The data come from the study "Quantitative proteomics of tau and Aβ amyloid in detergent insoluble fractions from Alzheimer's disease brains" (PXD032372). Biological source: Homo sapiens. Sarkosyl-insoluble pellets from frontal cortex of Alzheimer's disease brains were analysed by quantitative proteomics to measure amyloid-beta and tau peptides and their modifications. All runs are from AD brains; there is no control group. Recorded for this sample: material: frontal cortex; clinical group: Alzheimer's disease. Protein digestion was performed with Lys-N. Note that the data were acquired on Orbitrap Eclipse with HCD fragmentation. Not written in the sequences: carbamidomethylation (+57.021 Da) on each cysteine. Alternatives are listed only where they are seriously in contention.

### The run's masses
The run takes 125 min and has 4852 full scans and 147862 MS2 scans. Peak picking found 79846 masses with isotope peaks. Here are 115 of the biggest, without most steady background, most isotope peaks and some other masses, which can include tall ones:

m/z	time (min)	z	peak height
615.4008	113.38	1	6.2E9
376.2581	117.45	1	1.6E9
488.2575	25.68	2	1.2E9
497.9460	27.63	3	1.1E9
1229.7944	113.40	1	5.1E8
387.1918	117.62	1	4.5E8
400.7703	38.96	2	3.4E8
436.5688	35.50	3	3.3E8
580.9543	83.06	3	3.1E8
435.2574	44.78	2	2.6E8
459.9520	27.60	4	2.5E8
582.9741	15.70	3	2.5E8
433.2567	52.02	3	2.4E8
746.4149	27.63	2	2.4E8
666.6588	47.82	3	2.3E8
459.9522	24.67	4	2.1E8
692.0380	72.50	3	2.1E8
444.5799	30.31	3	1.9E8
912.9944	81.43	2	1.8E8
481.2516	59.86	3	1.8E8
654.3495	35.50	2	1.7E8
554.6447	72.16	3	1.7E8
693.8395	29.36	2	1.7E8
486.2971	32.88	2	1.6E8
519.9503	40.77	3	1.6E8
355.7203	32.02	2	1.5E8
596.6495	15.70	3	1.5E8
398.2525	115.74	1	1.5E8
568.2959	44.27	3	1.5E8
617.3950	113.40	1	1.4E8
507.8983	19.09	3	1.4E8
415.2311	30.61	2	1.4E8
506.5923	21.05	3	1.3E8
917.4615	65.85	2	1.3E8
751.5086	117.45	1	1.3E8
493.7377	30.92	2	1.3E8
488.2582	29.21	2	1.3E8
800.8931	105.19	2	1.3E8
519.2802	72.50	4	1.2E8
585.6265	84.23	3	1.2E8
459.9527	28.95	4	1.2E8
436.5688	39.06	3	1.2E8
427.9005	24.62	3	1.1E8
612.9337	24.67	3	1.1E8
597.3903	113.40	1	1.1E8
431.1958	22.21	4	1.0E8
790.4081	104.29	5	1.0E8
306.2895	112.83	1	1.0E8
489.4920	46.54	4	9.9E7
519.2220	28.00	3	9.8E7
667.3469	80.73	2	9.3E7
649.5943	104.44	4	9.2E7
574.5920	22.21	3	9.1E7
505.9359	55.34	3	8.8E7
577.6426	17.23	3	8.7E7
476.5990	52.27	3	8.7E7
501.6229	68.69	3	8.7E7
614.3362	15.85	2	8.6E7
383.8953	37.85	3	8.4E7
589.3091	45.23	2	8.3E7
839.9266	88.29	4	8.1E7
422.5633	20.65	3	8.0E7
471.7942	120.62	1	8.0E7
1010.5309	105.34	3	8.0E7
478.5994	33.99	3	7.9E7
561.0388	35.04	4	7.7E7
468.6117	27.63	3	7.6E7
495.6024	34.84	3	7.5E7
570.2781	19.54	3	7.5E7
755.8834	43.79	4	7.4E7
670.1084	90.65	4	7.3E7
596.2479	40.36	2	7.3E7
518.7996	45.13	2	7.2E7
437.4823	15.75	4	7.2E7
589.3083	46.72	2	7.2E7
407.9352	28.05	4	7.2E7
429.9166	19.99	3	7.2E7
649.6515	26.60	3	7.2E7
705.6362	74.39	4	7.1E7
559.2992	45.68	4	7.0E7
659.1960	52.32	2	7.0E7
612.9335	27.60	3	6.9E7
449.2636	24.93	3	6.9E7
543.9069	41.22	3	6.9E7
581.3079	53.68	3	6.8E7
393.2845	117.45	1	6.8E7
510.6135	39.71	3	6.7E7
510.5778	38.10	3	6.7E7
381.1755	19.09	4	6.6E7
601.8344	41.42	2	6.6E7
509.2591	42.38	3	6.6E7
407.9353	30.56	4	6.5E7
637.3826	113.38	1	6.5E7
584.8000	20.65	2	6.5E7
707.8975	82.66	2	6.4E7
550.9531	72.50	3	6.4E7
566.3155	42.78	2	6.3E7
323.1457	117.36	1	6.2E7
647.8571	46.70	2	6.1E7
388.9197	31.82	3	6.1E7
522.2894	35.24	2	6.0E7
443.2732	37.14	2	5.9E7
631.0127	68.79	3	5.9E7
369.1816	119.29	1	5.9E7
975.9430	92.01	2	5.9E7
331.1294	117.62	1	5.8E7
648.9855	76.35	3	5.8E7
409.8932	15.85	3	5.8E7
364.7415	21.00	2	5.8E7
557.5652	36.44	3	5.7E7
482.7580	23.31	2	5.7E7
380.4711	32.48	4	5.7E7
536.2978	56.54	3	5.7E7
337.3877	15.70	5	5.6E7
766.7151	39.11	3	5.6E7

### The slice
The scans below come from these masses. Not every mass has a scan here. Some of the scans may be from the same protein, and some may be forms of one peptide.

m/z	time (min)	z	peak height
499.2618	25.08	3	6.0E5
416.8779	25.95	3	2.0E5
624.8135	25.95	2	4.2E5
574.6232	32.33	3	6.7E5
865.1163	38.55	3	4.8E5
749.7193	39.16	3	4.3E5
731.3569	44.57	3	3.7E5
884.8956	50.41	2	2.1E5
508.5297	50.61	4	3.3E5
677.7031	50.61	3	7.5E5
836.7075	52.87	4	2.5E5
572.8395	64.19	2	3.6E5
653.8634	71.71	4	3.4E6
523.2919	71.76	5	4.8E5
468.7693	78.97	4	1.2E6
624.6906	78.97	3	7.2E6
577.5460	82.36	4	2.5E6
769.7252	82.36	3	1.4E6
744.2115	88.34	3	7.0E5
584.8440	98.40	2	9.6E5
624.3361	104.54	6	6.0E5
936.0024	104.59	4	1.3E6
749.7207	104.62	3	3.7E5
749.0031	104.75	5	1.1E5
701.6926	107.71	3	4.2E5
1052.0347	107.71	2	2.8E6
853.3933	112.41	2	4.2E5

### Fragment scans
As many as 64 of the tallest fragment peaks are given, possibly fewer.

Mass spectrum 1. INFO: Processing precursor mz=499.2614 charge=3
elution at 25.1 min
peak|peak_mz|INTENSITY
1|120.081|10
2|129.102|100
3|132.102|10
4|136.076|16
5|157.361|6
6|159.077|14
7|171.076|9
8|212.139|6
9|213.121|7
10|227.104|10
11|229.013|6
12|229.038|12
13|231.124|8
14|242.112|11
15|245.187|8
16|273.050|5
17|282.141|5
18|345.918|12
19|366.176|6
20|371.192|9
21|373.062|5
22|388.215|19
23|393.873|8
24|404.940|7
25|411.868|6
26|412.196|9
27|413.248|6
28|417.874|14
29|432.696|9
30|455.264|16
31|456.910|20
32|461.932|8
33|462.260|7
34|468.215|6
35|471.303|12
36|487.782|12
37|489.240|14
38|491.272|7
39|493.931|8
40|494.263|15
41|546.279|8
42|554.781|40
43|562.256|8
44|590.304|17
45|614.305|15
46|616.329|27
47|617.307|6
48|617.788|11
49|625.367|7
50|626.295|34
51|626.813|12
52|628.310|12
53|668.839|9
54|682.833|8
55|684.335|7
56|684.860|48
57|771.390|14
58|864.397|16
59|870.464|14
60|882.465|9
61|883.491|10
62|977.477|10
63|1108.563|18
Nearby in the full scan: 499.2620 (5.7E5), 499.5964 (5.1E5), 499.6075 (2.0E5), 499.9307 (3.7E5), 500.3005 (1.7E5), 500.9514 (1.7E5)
Match: KTSAPEEQKHDLL (99%)
Matched peaks:
132.102: y1 +L
245.187: y2 +L
625.367: y5 +KHD
882.465: y7 +EQ
1108.563: y9 +PE
554.781: y9^2
590.304: y10^2 +A
684.335: y12^2 +TS
388.215: b4
614.305: b6 +PE
626.295: b11^2
682.833: b12^2 +L
546.279: y9-17^2
212.139: b2-18
213.121: b2-17
371.192: b4-17
617.307: b11-18^2
617.788: b11-17^2
366.176: HDL internal

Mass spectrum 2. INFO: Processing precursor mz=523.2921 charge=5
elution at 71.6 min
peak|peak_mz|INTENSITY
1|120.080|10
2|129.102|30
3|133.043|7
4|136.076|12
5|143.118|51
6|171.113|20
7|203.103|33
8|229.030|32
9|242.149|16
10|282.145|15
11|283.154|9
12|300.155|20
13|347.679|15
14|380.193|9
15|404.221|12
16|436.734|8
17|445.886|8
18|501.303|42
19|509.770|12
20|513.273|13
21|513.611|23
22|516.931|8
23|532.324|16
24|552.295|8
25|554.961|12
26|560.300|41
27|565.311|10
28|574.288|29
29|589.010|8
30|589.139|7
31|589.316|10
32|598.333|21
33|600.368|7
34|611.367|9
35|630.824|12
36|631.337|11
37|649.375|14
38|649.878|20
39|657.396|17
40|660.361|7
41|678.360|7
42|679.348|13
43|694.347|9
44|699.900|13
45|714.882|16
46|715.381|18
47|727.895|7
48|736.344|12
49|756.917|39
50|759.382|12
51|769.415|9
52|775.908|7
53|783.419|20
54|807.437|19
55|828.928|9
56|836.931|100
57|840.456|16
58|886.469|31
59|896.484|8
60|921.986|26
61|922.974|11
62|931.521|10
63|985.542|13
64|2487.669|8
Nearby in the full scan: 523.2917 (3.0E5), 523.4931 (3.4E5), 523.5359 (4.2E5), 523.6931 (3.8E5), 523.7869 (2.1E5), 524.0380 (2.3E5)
Match: KTTGLVGLAVCNTPHERLRILYT (99%)
Matched peaks:
532.324: y8^2
649.375: y10^2 +PH
699.900: y11^2 +T
756.917: y12^2 +N
836.931: y13^2 +C
886.469: y14^2 +V
921.986: y15^2 +A
501.303: b5
600.368: b6 +V
657.396: b7 +G
560.300: b16^3
242.149: b5-18^2
133.043: C(cam) immonium
136.076: Y immonium
649.878: y10^2 iso1

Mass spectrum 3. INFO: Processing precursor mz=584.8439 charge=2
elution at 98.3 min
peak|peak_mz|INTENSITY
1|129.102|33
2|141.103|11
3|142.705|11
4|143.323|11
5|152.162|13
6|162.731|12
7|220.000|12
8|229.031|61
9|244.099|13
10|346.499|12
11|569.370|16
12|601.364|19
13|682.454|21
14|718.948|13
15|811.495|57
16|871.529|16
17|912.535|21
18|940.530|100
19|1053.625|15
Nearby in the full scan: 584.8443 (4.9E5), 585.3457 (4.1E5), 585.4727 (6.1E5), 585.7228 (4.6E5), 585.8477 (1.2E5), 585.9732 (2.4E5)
Match: KILDVLEEIP (99%)
Matched peaks:
569.370: b5
682.454: b6 +L
811.495: b7 +E
940.530: b8 +E
1053.625: b9 +I

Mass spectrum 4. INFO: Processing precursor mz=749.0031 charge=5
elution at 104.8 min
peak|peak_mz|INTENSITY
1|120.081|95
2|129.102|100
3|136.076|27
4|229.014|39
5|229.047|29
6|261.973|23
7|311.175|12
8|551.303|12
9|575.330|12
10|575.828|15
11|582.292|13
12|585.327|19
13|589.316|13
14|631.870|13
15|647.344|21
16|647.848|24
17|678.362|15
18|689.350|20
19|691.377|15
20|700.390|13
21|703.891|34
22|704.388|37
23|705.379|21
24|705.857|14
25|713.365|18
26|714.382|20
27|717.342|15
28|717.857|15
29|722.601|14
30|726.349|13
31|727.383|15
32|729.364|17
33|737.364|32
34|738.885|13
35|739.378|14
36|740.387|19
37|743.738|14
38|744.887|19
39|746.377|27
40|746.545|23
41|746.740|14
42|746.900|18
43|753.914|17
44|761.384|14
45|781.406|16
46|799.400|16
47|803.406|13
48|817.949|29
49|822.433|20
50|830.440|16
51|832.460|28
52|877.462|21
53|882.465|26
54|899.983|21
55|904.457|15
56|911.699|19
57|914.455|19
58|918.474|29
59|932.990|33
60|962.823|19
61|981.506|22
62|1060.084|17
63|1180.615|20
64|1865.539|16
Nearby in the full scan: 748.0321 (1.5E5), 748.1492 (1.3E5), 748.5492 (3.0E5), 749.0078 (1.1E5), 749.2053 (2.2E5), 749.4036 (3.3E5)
Match: KAEPDVKKLEDQLQGGQLEEVILQAEHELNLAR (90%)
Matched peaks:
981.506: y8
1180.615: y10 +QA
647.344: y11^2 +L
703.891: y12^2 +I
817.949: y14^2 +EV
882.465: y15^2 +E
691.377: b12^2
932.990: b17^2
582.292: y10-17^2
311.175: b3-18
647.848: y11^2 iso1
704.388: y12^2 iso1

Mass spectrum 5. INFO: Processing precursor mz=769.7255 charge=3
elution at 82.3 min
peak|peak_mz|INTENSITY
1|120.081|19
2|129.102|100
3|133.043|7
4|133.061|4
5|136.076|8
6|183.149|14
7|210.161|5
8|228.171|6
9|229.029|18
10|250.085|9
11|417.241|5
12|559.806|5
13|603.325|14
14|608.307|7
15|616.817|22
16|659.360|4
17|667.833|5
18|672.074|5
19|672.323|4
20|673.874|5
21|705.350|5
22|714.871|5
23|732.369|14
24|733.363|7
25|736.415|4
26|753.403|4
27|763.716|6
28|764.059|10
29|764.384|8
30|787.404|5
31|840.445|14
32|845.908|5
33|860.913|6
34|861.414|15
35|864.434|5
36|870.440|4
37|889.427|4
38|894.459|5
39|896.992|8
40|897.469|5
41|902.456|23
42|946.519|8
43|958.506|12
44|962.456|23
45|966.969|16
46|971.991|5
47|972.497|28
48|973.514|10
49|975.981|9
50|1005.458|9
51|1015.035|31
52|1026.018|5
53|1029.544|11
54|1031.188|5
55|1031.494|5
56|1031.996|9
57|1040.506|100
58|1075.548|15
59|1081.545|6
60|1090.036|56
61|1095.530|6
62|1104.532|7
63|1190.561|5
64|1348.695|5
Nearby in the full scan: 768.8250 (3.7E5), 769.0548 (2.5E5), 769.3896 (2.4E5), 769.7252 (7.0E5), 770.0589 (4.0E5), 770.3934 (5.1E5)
Match: KVFEIRNTEDLTEEWLRE (99%)
Matched peaks:
417.241: y3 +LRE
603.325: y4 +W
732.369: y5 +E
861.414: y6 +E
962.456: y7 +T
1075.548: y8 +L
1190.561: y9 +D
845.908: y13^2
902.456: y14^2 +I
966.969: y15^2 +E
1040.506: y16^2 +F
1090.036: y17^2 +V
228.171: b2 +KV
616.817: b10^2
1031.494: y16-18^2
1031.996: y16-17^2
210.161: b2-18
608.307: b10-17^2
714.871: b12-18^2
763.716: precursor-18^3
764.059: precursor-17^3
120.081: F immonium

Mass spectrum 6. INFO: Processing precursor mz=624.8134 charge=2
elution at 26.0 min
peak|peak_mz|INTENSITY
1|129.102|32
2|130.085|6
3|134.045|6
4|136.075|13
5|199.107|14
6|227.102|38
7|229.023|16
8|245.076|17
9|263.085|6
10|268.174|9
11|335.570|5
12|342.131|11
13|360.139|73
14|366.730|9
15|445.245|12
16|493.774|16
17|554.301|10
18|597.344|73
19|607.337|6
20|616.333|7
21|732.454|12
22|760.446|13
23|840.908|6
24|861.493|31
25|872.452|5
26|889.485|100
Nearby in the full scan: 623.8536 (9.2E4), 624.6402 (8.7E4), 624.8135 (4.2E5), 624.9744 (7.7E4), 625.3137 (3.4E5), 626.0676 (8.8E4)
Match: KRLAQYEPED (90%)
Matched peaks:
134.045: y1 +D
263.085: y2 +E
360.139: y3 +P
760.446: b6
889.485: b7 +E
445.245: b7^2
493.774: b8^2 +P
245.076: y2-18
342.131: y3-18
268.174: b2-17
872.452: b7-17
732.454: a6
861.493: a7
199.107: EP-28 internal
227.102: EP internal
136.075: Y immonium

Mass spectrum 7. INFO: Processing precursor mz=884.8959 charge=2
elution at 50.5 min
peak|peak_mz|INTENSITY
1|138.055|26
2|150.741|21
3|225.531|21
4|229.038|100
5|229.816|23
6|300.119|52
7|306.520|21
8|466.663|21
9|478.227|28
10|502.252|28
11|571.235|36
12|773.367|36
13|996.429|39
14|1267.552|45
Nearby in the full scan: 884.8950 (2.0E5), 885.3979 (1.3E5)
Match: KDSFSQESSPSSPSDLA (60%); alternatively another sequence or form (40%)
Matched peaks:
502.252: y5
773.367: y8 +PSS
478.227: b4
996.429: b9
1267.552: b12 +PSS
300.119: PSD internal
571.235: PSSPSD internal

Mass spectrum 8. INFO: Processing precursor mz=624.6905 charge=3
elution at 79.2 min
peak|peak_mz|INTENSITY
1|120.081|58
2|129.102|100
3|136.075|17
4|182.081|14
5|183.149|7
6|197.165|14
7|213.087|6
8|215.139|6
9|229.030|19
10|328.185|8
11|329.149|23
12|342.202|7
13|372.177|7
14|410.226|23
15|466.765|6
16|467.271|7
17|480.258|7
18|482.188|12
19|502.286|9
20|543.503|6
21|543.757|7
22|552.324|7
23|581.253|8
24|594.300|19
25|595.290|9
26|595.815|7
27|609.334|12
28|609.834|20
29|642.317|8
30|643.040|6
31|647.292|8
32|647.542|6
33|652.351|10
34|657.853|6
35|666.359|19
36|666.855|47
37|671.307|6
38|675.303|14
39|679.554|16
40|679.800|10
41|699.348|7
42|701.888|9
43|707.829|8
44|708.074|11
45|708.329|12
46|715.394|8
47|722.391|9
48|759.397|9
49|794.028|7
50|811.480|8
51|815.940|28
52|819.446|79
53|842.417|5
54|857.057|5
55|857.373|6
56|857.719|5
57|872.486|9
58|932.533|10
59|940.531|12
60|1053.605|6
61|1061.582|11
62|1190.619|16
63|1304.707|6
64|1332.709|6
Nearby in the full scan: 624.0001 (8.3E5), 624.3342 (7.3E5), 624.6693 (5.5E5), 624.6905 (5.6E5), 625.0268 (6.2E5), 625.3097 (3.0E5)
Relative to scan 3, the neutral mass is about 703.38 Da heavier. The peaks in common include scan 3's b7, b8 and b9.
Match: KILDVLEEIPKNAAYR (99%)
Matched peaks:
480.258: y4
594.300: y5 +N
722.391: y6 +K
819.446: y7 +P
410.226: y7^2
932.533: y8 +I
466.765: y8^2
1061.582: y9 +E
1190.619: y10 +E
595.815: y10^2
652.351: y11^2 +L
701.888: y12^2 +V
759.397: y13^2 +D
815.940: y14^2 +L
872.486: y15^2 +I
811.480: b7
940.531: b8 +E
1053.605: b9 +I
328.185: LDV internal
342.202: ILD internal
372.177: LEE internal
136.075: Y immonium

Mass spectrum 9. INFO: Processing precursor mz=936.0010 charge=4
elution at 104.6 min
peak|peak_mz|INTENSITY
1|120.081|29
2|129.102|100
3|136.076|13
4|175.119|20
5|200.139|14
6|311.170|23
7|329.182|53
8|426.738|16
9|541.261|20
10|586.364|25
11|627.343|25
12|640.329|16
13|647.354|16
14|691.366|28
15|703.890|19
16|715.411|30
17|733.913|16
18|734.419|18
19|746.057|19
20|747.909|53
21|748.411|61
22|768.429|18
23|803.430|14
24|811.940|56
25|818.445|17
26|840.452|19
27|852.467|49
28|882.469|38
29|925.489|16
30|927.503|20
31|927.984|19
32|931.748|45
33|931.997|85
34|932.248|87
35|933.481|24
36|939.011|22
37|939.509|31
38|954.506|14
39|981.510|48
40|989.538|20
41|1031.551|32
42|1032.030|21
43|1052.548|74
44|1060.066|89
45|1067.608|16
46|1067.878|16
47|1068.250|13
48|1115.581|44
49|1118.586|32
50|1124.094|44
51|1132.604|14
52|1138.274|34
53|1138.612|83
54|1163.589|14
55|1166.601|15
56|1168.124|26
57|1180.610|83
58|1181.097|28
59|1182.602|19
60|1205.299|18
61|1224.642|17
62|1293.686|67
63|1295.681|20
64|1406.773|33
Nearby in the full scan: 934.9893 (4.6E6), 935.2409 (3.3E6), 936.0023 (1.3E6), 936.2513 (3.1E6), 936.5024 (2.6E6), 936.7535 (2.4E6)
Same neutral mass as scan 4, in a different charge state and at about the same time. Recurring here: that scan's b12^2, y8, y10, y11^2, y12^2 and y15^2.
Match: KAEPDVKKLEDQLQGGQLEEVILQAEHELNLAR (99%)
Matched peaks:
175.119: y1 +R
586.364: y5
715.411: y6 +E
852.467: y7 +H
426.738: y7^2
981.510: y8 +E
1052.548: y9 +A
1180.610: y10 +Q
1293.686: y11 +L
647.354: y11^2
1406.773: y12 +I
703.890: y12^2
882.469: y15^2 +EEV
939.011: y16^2 +L
1031.551: y18^2 +GQ
1060.066: y19^2 +G
1124.094: y20^2 +Q
1138.274: y30^3
200.139: b2 +KA
329.182: b3 +E
541.261: b5 +PD
640.329: b6 +V
768.429: b7 +K
627.343: b11^2
691.366: b12^2 +Q
747.909: b13^2 +L
811.940: b14^2 +Q
840.452: b15^2 +G
989.538: b18^2 +GQL
1118.586: b20^2 +EE
746.057: b20^3
1168.124: b21^2 +V
1224.642: b22^2 +I
1163.589: y10-17
1115.581: y20-17^2
311.170: b3-18
803.430: b14-17^2
931.748: precursor-17^4
748.411: b13^2 iso1
931.997: precursor-17^4 iso1
932.248: precursor-17^4 iso2
939.509: y16^2 iso1
1138.612: y30^3 iso1

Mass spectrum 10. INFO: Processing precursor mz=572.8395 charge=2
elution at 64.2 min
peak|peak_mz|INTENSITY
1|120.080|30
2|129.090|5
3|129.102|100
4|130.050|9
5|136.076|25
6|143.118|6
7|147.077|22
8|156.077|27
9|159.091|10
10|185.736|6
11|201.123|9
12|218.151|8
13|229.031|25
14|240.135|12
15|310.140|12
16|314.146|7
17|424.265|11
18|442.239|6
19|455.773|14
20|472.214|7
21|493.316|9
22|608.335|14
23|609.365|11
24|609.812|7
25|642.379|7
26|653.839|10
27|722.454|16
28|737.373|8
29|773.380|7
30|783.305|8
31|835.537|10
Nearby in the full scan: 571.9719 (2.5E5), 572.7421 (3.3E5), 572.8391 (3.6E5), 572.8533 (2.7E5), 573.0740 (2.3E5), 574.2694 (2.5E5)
Match: KQLPAAILYQ (90%)
Matched peaks:
147.077: y1 +Q
310.140: y2 +Y
609.365: b6
722.454: b7 +I
835.537: b8 +L
130.050: y1-17
240.135: b2-17
136.076: Y immonium

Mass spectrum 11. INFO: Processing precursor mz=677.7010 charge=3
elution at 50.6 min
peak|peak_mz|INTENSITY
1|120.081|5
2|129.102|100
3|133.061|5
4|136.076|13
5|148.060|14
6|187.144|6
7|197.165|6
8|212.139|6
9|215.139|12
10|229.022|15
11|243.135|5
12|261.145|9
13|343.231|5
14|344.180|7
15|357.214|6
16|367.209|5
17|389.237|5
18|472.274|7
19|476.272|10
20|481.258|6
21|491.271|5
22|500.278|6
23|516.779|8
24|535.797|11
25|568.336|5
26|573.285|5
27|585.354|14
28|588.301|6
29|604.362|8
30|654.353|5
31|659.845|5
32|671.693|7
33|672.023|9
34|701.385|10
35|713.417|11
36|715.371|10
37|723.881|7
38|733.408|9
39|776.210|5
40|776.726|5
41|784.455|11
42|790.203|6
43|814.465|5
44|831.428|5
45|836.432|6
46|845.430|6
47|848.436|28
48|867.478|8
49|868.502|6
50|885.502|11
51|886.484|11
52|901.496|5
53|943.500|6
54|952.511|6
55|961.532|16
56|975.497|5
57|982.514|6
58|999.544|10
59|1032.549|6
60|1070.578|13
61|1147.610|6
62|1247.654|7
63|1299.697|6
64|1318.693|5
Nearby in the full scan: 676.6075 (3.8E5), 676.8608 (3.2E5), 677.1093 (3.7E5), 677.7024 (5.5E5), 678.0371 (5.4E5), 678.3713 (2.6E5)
Match: KTIEIQATNALDEKSKLE (99%)
Matched peaks:
148.060: y1 +E
261.145: y2 +L
389.237: y3 +K
476.272: y4 +S
604.362: y5 +K
733.408: y6 +E
367.209: y6^2
848.436: y7 +D
961.532: y8 +L
481.258: y8^2
1032.549: y9 +A
516.779: y9^2
1247.654: y11 +TN
1318.693: y12 +A
659.845: y12^2
723.881: y13^2 +Q
901.496: y16^2 +IEI
343.231: b3 +KTI
472.274: b4 +E
585.354: b5 +I
713.417: b6 +Q
357.214: b6^2
784.455: b7 +A
885.502: b8 +T
999.544: b9 +N
500.278: b9^2
1070.578: b10 +A
535.797: b10^2
243.135: y2-18
943.500: y8-18
715.371: y13-17^2
836.432: y15-17^2
212.139: b2-18
568.336: b5-17
867.478: b8-18
982.514: b9-17
491.271: b9-18^2
671.693: precursor-18^3
672.023: precursor-17^3
187.144: TI-28 internal
215.139: TI internal
344.180: TIE internal

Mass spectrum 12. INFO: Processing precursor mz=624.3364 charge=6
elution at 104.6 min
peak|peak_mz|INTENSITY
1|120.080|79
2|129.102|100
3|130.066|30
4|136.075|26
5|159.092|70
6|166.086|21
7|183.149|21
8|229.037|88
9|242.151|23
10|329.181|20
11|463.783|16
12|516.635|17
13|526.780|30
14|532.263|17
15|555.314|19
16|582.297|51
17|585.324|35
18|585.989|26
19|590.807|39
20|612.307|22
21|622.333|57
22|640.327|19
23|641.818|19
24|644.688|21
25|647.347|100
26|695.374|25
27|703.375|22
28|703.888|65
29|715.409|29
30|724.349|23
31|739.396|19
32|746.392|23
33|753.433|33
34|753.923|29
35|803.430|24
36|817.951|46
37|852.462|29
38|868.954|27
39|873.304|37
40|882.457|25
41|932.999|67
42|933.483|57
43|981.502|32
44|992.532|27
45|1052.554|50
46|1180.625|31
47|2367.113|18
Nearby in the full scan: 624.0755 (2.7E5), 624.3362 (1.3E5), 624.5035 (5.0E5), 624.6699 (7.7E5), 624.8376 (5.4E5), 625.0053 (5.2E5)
Same neutral mass as scan 9, at another charge and at about the same time. The peaks in common include that scan's y6, y7, y8, y9, y10, y11^2, y12^2 and y15^2.
Match: KAEPDVKKLEDQLQGGQLEEVILQAEHELNLAR (90%)
Matched peaks:
715.409: y6
852.462: y7 +H
981.502: y8 +E
1052.554: y9 +A
526.780: y9^2
1180.625: y10 +Q
590.807: y10^2
647.347: y11^2 +L
703.888: y12^2 +I
753.433: y13^2 +V
817.951: y14^2 +E
882.457: y15^2 +E
329.181: b3 +KAE
640.327: b6 +PDV
868.954: b16^2
932.999: b17^2 +Q
622.333: b17^3
582.297: y10-17^2
695.374: y12-17^2
739.396: b13-17^2
803.430: b14-17^2
242.151: QL internal

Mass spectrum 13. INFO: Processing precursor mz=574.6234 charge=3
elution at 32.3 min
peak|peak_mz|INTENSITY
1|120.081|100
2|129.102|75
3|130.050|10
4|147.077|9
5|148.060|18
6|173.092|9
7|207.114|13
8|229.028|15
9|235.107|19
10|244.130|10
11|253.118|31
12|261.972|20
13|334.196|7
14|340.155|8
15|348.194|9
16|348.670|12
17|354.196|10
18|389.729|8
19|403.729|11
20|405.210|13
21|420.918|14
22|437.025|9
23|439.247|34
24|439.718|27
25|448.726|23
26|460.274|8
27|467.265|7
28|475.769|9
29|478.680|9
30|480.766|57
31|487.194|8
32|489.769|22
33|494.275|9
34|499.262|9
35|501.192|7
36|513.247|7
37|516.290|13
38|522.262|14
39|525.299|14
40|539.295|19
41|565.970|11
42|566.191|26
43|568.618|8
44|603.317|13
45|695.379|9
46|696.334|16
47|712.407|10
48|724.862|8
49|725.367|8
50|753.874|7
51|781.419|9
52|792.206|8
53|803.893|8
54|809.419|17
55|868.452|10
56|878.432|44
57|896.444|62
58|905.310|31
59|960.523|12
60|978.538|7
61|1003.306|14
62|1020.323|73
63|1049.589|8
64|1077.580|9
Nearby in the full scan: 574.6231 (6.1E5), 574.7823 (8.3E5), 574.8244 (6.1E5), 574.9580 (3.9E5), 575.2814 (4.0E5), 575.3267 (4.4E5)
Match: KQQGPGRDPLQQDGTP (90%)
Matched peaks:
539.295: b5
1077.580: b10
603.317: b11^2 +Q
724.862: b13^2 +QD
803.893: b15^2 +GT
120.081: b2-18^2
522.262: b5-17
568.618: precursor-18^3
725.367: b13^2 iso1

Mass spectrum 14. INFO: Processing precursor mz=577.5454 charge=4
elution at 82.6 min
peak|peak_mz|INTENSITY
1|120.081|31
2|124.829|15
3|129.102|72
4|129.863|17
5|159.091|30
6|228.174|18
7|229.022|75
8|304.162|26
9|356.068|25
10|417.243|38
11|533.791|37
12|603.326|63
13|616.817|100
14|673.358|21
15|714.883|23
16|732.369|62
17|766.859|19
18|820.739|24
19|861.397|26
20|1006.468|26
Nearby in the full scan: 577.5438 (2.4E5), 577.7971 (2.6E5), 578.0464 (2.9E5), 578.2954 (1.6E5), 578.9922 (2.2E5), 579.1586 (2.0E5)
Same neutral mass as scan 5, in a different charge state and at about the same time. Shared peaks include that scan's b2, b10^2, y3, y4 and y5.
Match: KVFEIRNTEDLTEEWLRE (90%)
Matched peaks:
304.162: y2 +RE
417.243: y3 +L
603.326: y4 +W
732.369: y5 +E
228.174: b2 +KV
616.817: b10^2
673.358: b11^2 +L
714.883: b12-18^2
120.081: F immonium
159.091: W immonium

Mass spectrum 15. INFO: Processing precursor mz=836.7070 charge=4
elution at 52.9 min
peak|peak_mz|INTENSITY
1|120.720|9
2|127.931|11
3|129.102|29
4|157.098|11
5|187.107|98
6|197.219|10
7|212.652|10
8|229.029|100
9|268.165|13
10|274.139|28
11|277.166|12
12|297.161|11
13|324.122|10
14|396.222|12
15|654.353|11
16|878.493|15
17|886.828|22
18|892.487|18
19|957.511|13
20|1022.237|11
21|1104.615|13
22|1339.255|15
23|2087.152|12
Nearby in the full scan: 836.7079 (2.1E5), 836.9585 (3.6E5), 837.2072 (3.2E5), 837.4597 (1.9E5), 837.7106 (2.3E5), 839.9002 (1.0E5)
Match: KTPAQQPGPAKPPTQQVGTPKPLAQQPGLQSPA (60%); alternatively another sequence or form (40%)
Matched peaks:
187.107: y2 +PA
274.139: y3 +S
654.353: b6
1104.615: b11
892.487: b26^3
268.165: PGL internal
396.222: QPGL internal

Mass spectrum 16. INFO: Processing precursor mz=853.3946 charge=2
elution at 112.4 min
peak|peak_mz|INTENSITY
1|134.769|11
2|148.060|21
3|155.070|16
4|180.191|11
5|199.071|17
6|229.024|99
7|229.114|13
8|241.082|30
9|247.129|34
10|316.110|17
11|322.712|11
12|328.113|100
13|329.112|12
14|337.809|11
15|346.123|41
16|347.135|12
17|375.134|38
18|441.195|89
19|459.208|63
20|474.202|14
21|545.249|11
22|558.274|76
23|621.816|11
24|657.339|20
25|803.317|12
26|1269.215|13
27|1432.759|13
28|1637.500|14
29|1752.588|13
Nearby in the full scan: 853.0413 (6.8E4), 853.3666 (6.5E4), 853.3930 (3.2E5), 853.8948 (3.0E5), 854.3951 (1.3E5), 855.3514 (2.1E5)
Match: [Acetyl]-SESLVVCDVAEDLVE (90%)
Matched peaks:
148.060: y1 +E
247.129: y2 +V
346.123: b3 +[Acetyl]-SES
459.208: b4 +L
558.274: b5 +V
657.339: b6 +V
229.114: y2-18
241.082: b2-18
328.113: b3-18
441.195: b4-18
316.110: AED internal
375.134: VCD internal
474.202: VVCD internal

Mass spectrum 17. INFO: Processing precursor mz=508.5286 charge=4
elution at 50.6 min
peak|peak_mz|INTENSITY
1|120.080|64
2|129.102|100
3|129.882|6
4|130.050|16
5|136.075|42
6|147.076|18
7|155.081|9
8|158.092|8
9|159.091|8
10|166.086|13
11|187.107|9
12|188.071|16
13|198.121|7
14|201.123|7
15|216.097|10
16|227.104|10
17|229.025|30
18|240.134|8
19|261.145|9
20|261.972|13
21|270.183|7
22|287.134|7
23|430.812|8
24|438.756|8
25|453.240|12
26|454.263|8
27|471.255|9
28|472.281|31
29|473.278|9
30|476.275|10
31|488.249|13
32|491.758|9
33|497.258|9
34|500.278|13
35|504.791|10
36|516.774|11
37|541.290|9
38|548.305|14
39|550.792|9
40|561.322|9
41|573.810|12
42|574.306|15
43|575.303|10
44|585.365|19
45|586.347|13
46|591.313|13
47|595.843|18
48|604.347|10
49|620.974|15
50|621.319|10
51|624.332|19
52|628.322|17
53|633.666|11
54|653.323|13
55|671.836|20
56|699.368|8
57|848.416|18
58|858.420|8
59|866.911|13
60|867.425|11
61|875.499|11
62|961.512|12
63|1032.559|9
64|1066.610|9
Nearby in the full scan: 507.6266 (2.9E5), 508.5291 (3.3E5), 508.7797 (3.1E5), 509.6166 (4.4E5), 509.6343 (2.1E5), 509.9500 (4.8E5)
The same neutral mass as scan 11, at another charge and at about the same time. The peaks in common include scan 11's b4, b5, b9^2, y2, y4, y8, y9 and y9^2.
Match: KTIEIQATNALDEKSKLE (90%)
Matched peaks:
261.145: y2 +LE
476.275: y4 +SK
961.512: y8
1032.559: y9 +A
516.774: y9^2
573.810: y10^2 +N
624.332: y11^2 +T
472.281: b4
585.365: b5 +I
500.278: b9^2
130.050: y1-18
586.347: y5-18
454.263: b4-18
491.758: b9-17^2
287.134: ATN internal
473.278: EKSK internal
574.306: y10^2 iso1

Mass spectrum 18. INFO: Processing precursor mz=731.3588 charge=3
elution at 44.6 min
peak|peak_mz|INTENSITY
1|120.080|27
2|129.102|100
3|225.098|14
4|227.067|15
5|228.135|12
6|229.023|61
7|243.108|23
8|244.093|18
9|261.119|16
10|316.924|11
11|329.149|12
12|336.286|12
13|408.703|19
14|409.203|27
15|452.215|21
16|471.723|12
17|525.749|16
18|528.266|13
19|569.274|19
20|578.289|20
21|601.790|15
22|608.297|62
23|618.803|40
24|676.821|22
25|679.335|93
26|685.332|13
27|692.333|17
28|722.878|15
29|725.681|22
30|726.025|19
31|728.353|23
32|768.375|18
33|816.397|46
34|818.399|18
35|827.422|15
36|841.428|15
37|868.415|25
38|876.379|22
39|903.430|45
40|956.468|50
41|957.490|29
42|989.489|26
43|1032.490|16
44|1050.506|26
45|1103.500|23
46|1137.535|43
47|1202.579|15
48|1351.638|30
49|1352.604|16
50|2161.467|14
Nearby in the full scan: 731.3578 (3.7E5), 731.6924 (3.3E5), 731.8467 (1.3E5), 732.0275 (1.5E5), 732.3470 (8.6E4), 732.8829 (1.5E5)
Match: KAQEAEALDVSFSHASSSART (99%)
Matched peaks:
608.297: y6
679.335: y7 +A
816.397: y8 +H
408.703: y8^2
903.430: y9 +S
452.215: y9^2
1050.506: y10 +F
525.749: y10^2
1137.535: y11 +S
569.274: y11^2
618.803: y12^2 +V
1351.638: y13 +D
768.375: y15^2 +AL
868.415: y17^2 +AE
1032.490: y20^2 +AQE
728.353: b7
841.428: b8 +L
956.468: b9 +D
528.266: b10^2 +V
725.681: precursor-17^3
225.098: SH internal
120.080: F immonium

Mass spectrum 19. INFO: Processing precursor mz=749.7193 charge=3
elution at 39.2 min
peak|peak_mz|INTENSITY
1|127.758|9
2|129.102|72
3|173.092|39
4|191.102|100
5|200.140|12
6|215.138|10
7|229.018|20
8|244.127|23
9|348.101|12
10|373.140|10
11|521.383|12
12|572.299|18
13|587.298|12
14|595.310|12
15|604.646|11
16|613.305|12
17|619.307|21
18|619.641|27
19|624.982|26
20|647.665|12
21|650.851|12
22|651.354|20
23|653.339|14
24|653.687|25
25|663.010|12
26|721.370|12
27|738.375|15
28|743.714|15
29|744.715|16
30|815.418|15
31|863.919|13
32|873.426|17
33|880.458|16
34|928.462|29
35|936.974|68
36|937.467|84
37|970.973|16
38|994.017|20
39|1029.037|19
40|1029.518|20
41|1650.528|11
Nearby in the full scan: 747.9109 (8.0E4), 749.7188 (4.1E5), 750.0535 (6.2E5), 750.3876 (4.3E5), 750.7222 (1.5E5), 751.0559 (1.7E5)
Match: KTLNDKTENQKSLEENLATA (90%)
Matched peaks:
191.102: y2 +TA
572.299: b5
650.851: b11^2
815.418: b14^2 +SLE
936.974: b16^2 +EN
1029.037: b18^2 +LA
173.092: y2-18
244.127: y3-18
928.462: b16-17^2
743.714: precursor-18^3

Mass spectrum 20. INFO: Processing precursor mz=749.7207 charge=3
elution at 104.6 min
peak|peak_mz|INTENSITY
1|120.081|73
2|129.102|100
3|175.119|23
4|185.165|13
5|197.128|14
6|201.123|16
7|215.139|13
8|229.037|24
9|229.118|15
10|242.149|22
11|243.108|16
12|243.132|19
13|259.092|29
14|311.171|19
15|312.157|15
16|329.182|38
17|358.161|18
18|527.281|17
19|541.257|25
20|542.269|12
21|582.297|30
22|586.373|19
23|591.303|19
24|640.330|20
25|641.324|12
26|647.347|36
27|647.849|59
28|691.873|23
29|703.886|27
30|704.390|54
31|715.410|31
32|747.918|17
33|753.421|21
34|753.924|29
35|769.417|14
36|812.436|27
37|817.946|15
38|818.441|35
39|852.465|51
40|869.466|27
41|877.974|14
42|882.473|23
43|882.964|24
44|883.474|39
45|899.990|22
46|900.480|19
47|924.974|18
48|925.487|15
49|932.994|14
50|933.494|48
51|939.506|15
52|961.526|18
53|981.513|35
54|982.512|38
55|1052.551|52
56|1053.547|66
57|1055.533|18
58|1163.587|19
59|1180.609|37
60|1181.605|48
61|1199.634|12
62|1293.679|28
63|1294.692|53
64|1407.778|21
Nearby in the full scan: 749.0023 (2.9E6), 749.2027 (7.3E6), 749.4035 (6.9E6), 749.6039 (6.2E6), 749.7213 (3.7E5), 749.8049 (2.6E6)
Relative to scan 12, the neutral mass is about 1493.83 Da lighter. The peaks in common include that scan's y8, y9, y10, y11^2, y12^2, y13^2, y14^2 and y15^2.
Match: QGGQLEEVILQAEHELNLAR (90%)
Matched peaks:
175.119: y1 +R
586.373: y5
715.410: y6 +E
852.465: y7 +H
981.513: y8 +E
1052.551: y9 +A
1180.609: y10 +Q
1293.679: y11 +L
647.347: y11^2
703.886: y12^2 +I
753.421: y13^2 +V
817.946: y14^2 +E
882.473: y15^2 +E
243.108: b3 +QGG
1163.587: y10-17
582.297: y10-17^2
358.161: EEV internal
753.924: y13^2 iso1
982.512: y8 iso1
1053.547: y9 iso1
1181.605: y10 iso1

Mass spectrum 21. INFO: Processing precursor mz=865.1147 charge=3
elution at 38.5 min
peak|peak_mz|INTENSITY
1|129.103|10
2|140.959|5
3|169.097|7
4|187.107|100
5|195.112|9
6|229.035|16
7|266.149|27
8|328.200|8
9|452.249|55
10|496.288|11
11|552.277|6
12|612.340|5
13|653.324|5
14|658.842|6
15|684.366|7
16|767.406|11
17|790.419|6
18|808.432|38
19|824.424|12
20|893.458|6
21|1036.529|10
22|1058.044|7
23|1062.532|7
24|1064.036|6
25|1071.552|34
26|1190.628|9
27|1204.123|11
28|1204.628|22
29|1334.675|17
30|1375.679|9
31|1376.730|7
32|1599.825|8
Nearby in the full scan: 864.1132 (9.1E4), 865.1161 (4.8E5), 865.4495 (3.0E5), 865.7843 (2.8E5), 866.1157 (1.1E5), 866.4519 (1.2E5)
Match: KQAPAPSQPPTSQGPPKSTGQAPPAPA (90%)
Matched peaks:
187.107: y2 +PA
452.249: y5 +PPA
893.458: y19^2
328.200: b3 +KQA
496.288: b5 +PA
808.432: b8 +PSQ
1190.628: b12
1375.679: b14 +QG
1071.552: b22^2
1204.123: b25^2 +PPA
169.097: y2-18
790.419: b8-18
1062.532: b22-18^2
195.112: PP internal
266.149: PAP internal
1204.628: b25^2 iso1

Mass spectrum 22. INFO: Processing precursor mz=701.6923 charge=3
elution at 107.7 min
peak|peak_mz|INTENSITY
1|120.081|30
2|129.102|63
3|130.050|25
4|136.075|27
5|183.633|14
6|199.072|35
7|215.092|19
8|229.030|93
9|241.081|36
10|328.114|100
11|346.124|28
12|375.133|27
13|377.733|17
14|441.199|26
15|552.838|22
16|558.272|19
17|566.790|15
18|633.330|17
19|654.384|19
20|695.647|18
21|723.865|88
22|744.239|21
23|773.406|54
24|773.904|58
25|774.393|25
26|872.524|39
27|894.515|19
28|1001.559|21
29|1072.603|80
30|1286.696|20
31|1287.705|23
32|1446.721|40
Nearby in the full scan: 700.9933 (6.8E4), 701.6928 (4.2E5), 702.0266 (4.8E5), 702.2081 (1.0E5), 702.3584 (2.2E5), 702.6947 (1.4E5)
Match: [Acetyl]-SESLVVCDVAEDLVEKLR (90%)
Matched peaks:
872.524: y7
1001.559: y8 +E
1072.603: y9 +A
1286.696: y11 +DV
1446.721: y12 +C
723.865: y12^2
773.406: y13^2 +V
130.050: b1 +[Acetyl]-S
346.124: b3 +ES
558.272: b5 +LV
241.081: b2-18
328.114: b3-18
441.199: b4-18
375.133: VCD internal
773.904: y13^2 iso1
1287.705: y11 iso1

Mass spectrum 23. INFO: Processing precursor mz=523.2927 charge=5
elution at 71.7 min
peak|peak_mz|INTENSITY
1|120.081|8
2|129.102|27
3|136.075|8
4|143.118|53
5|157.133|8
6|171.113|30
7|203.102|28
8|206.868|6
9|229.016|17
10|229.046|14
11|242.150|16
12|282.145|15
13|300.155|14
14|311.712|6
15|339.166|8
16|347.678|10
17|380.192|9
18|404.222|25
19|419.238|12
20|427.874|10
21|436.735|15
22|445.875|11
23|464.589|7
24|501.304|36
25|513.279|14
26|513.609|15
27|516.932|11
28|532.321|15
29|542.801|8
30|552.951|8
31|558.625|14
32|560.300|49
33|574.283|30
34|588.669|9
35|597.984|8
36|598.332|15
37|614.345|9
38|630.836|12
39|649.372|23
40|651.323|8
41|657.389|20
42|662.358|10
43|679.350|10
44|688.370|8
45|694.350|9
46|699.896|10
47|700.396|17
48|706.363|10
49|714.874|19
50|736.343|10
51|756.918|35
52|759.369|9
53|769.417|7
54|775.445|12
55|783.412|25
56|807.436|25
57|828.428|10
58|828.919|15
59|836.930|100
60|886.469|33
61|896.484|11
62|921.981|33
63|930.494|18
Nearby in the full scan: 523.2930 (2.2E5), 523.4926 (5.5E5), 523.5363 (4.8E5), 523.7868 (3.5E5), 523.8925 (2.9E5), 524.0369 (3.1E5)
The same precursor as scan 2 and at about the same time. The peaks in common include that scan's b16^3, y8^2, y10^2, y11^2, y12^2, y13^2, y14^2 and y15^2.
Match: KTTGLVGLAVCNTPHERLRILYT (90%)
Matched peaks:
532.321: y8^2
649.372: y10^2 +PH
699.896: y11^2 +T
756.918: y12^2 +N
836.930: y13^2 +C
886.469: y14^2 +V
921.981: y15^2 +A
501.304: b5
657.389: b7 +VG
560.300: b16^3
828.428: y13-17^2
242.150: b5-18^2
136.075: Y immonium
700.396: y11^2 iso1

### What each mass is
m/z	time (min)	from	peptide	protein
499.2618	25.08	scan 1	KTSAPEEQKHDLL	PCLO
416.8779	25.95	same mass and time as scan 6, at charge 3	KRLAQYEPED	LZTFL1
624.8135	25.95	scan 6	KRLAQYEPED	LZTFL1
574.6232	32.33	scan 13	KQQGPGRDPLQQDGTP	PCLO
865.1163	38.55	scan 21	KQAPAPSQPPTSQGPPKSTGQAPPAPA	PCLO
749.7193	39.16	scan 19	KTLNDKTENQKSLEENLATA	LZTFL1
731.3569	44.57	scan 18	KAQEAEALDVSFSHASSSART	PCLO
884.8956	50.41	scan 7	KDSFSQESSPSSPSDLA (uncertain)	PCLO, if the peptide is right
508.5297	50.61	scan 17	KTIEIQATNALDEKSKLE	LZTFL1
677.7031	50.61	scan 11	KTIEIQATNALDEKSKLE	LZTFL1
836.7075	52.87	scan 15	KTPAQQPGPAKPPTQQVGTPKPLAQQPGLQSPA (uncertain)	PCLO, if the peptide is right
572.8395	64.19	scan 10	KQLPAAILYQ	PCLO
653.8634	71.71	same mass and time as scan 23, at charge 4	KTTGLVGLAVCNTPHERLRILYT	NDUFA5
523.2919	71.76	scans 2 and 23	KTTGLVGLAVCNTPHERLRILYT	NDUFA5
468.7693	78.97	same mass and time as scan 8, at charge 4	KILDVLEEIPKNAAYR	NDUFA5
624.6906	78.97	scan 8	KILDVLEEIPKNAAYR	NDUFA5
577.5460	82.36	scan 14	KVFEIRNTEDLTEEWLRE	GMFB
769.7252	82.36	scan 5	KVFEIRNTEDLTEEWLRE	GMFB
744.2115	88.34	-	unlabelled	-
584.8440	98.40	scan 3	KILDVLEEIP	NDUFA5
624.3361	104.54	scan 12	KAEPDVKKLEDQLQGGQLEEVILQAEHELNLAR	NDUFA5
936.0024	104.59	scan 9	KAEPDVKKLEDQLQGGQLEEVILQAEHELNLAR	NDUFA5
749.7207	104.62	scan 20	QGGQLEEVILQAEHELNLAR	NDUFA5
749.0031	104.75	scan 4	KAEPDVKKLEDQLQGGQLEEVILQAEHELNLAR	NDUFA5
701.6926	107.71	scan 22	[Acetyl]-SESLVVCDVAEDLVEKLR	GMFB
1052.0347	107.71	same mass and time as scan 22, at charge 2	[Acetyl]-SESLVVCDVAEDLVEKLR	GMFB
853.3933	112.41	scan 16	[Acetyl]-SESLVVCDVAEDLVE	GMFB

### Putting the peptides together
- Scans 1, 10, 13, 18 and 21: 5 peptides of Protein piccolo (PCLO, Q9Y6V0). These scans cover residues 221-236, 965-991, 1253-1265, 4177-4186 and 4317-4337 of its 5142 residues. Scans 7 and 15 may belong here too.
- Scans 2, 3, 4, 8, 9, 12, 20 and 23: 5 peptides of NADH dehydrogenase [ubiquinone] 1 alpha subcomplex subunit 5 (NDUFA5, Q16718). These scans cover residues 7-45 and 60-92 of its 116 residues.
- Scans 5, 14, 16 and 22: 3 peptides of Glia maturation factor beta (GMFB, P60983). These scans cover residues 2-19 and 119-136 of its 142 residues.
- Scans 6, 11, 17 and 19: 3 peptides of Leucine zipper transcription factor-like protein 1 (LZTFL1, Q9NQ48). These scans cover residues 169-186, 224-243 and 290-299 of its 299 residues.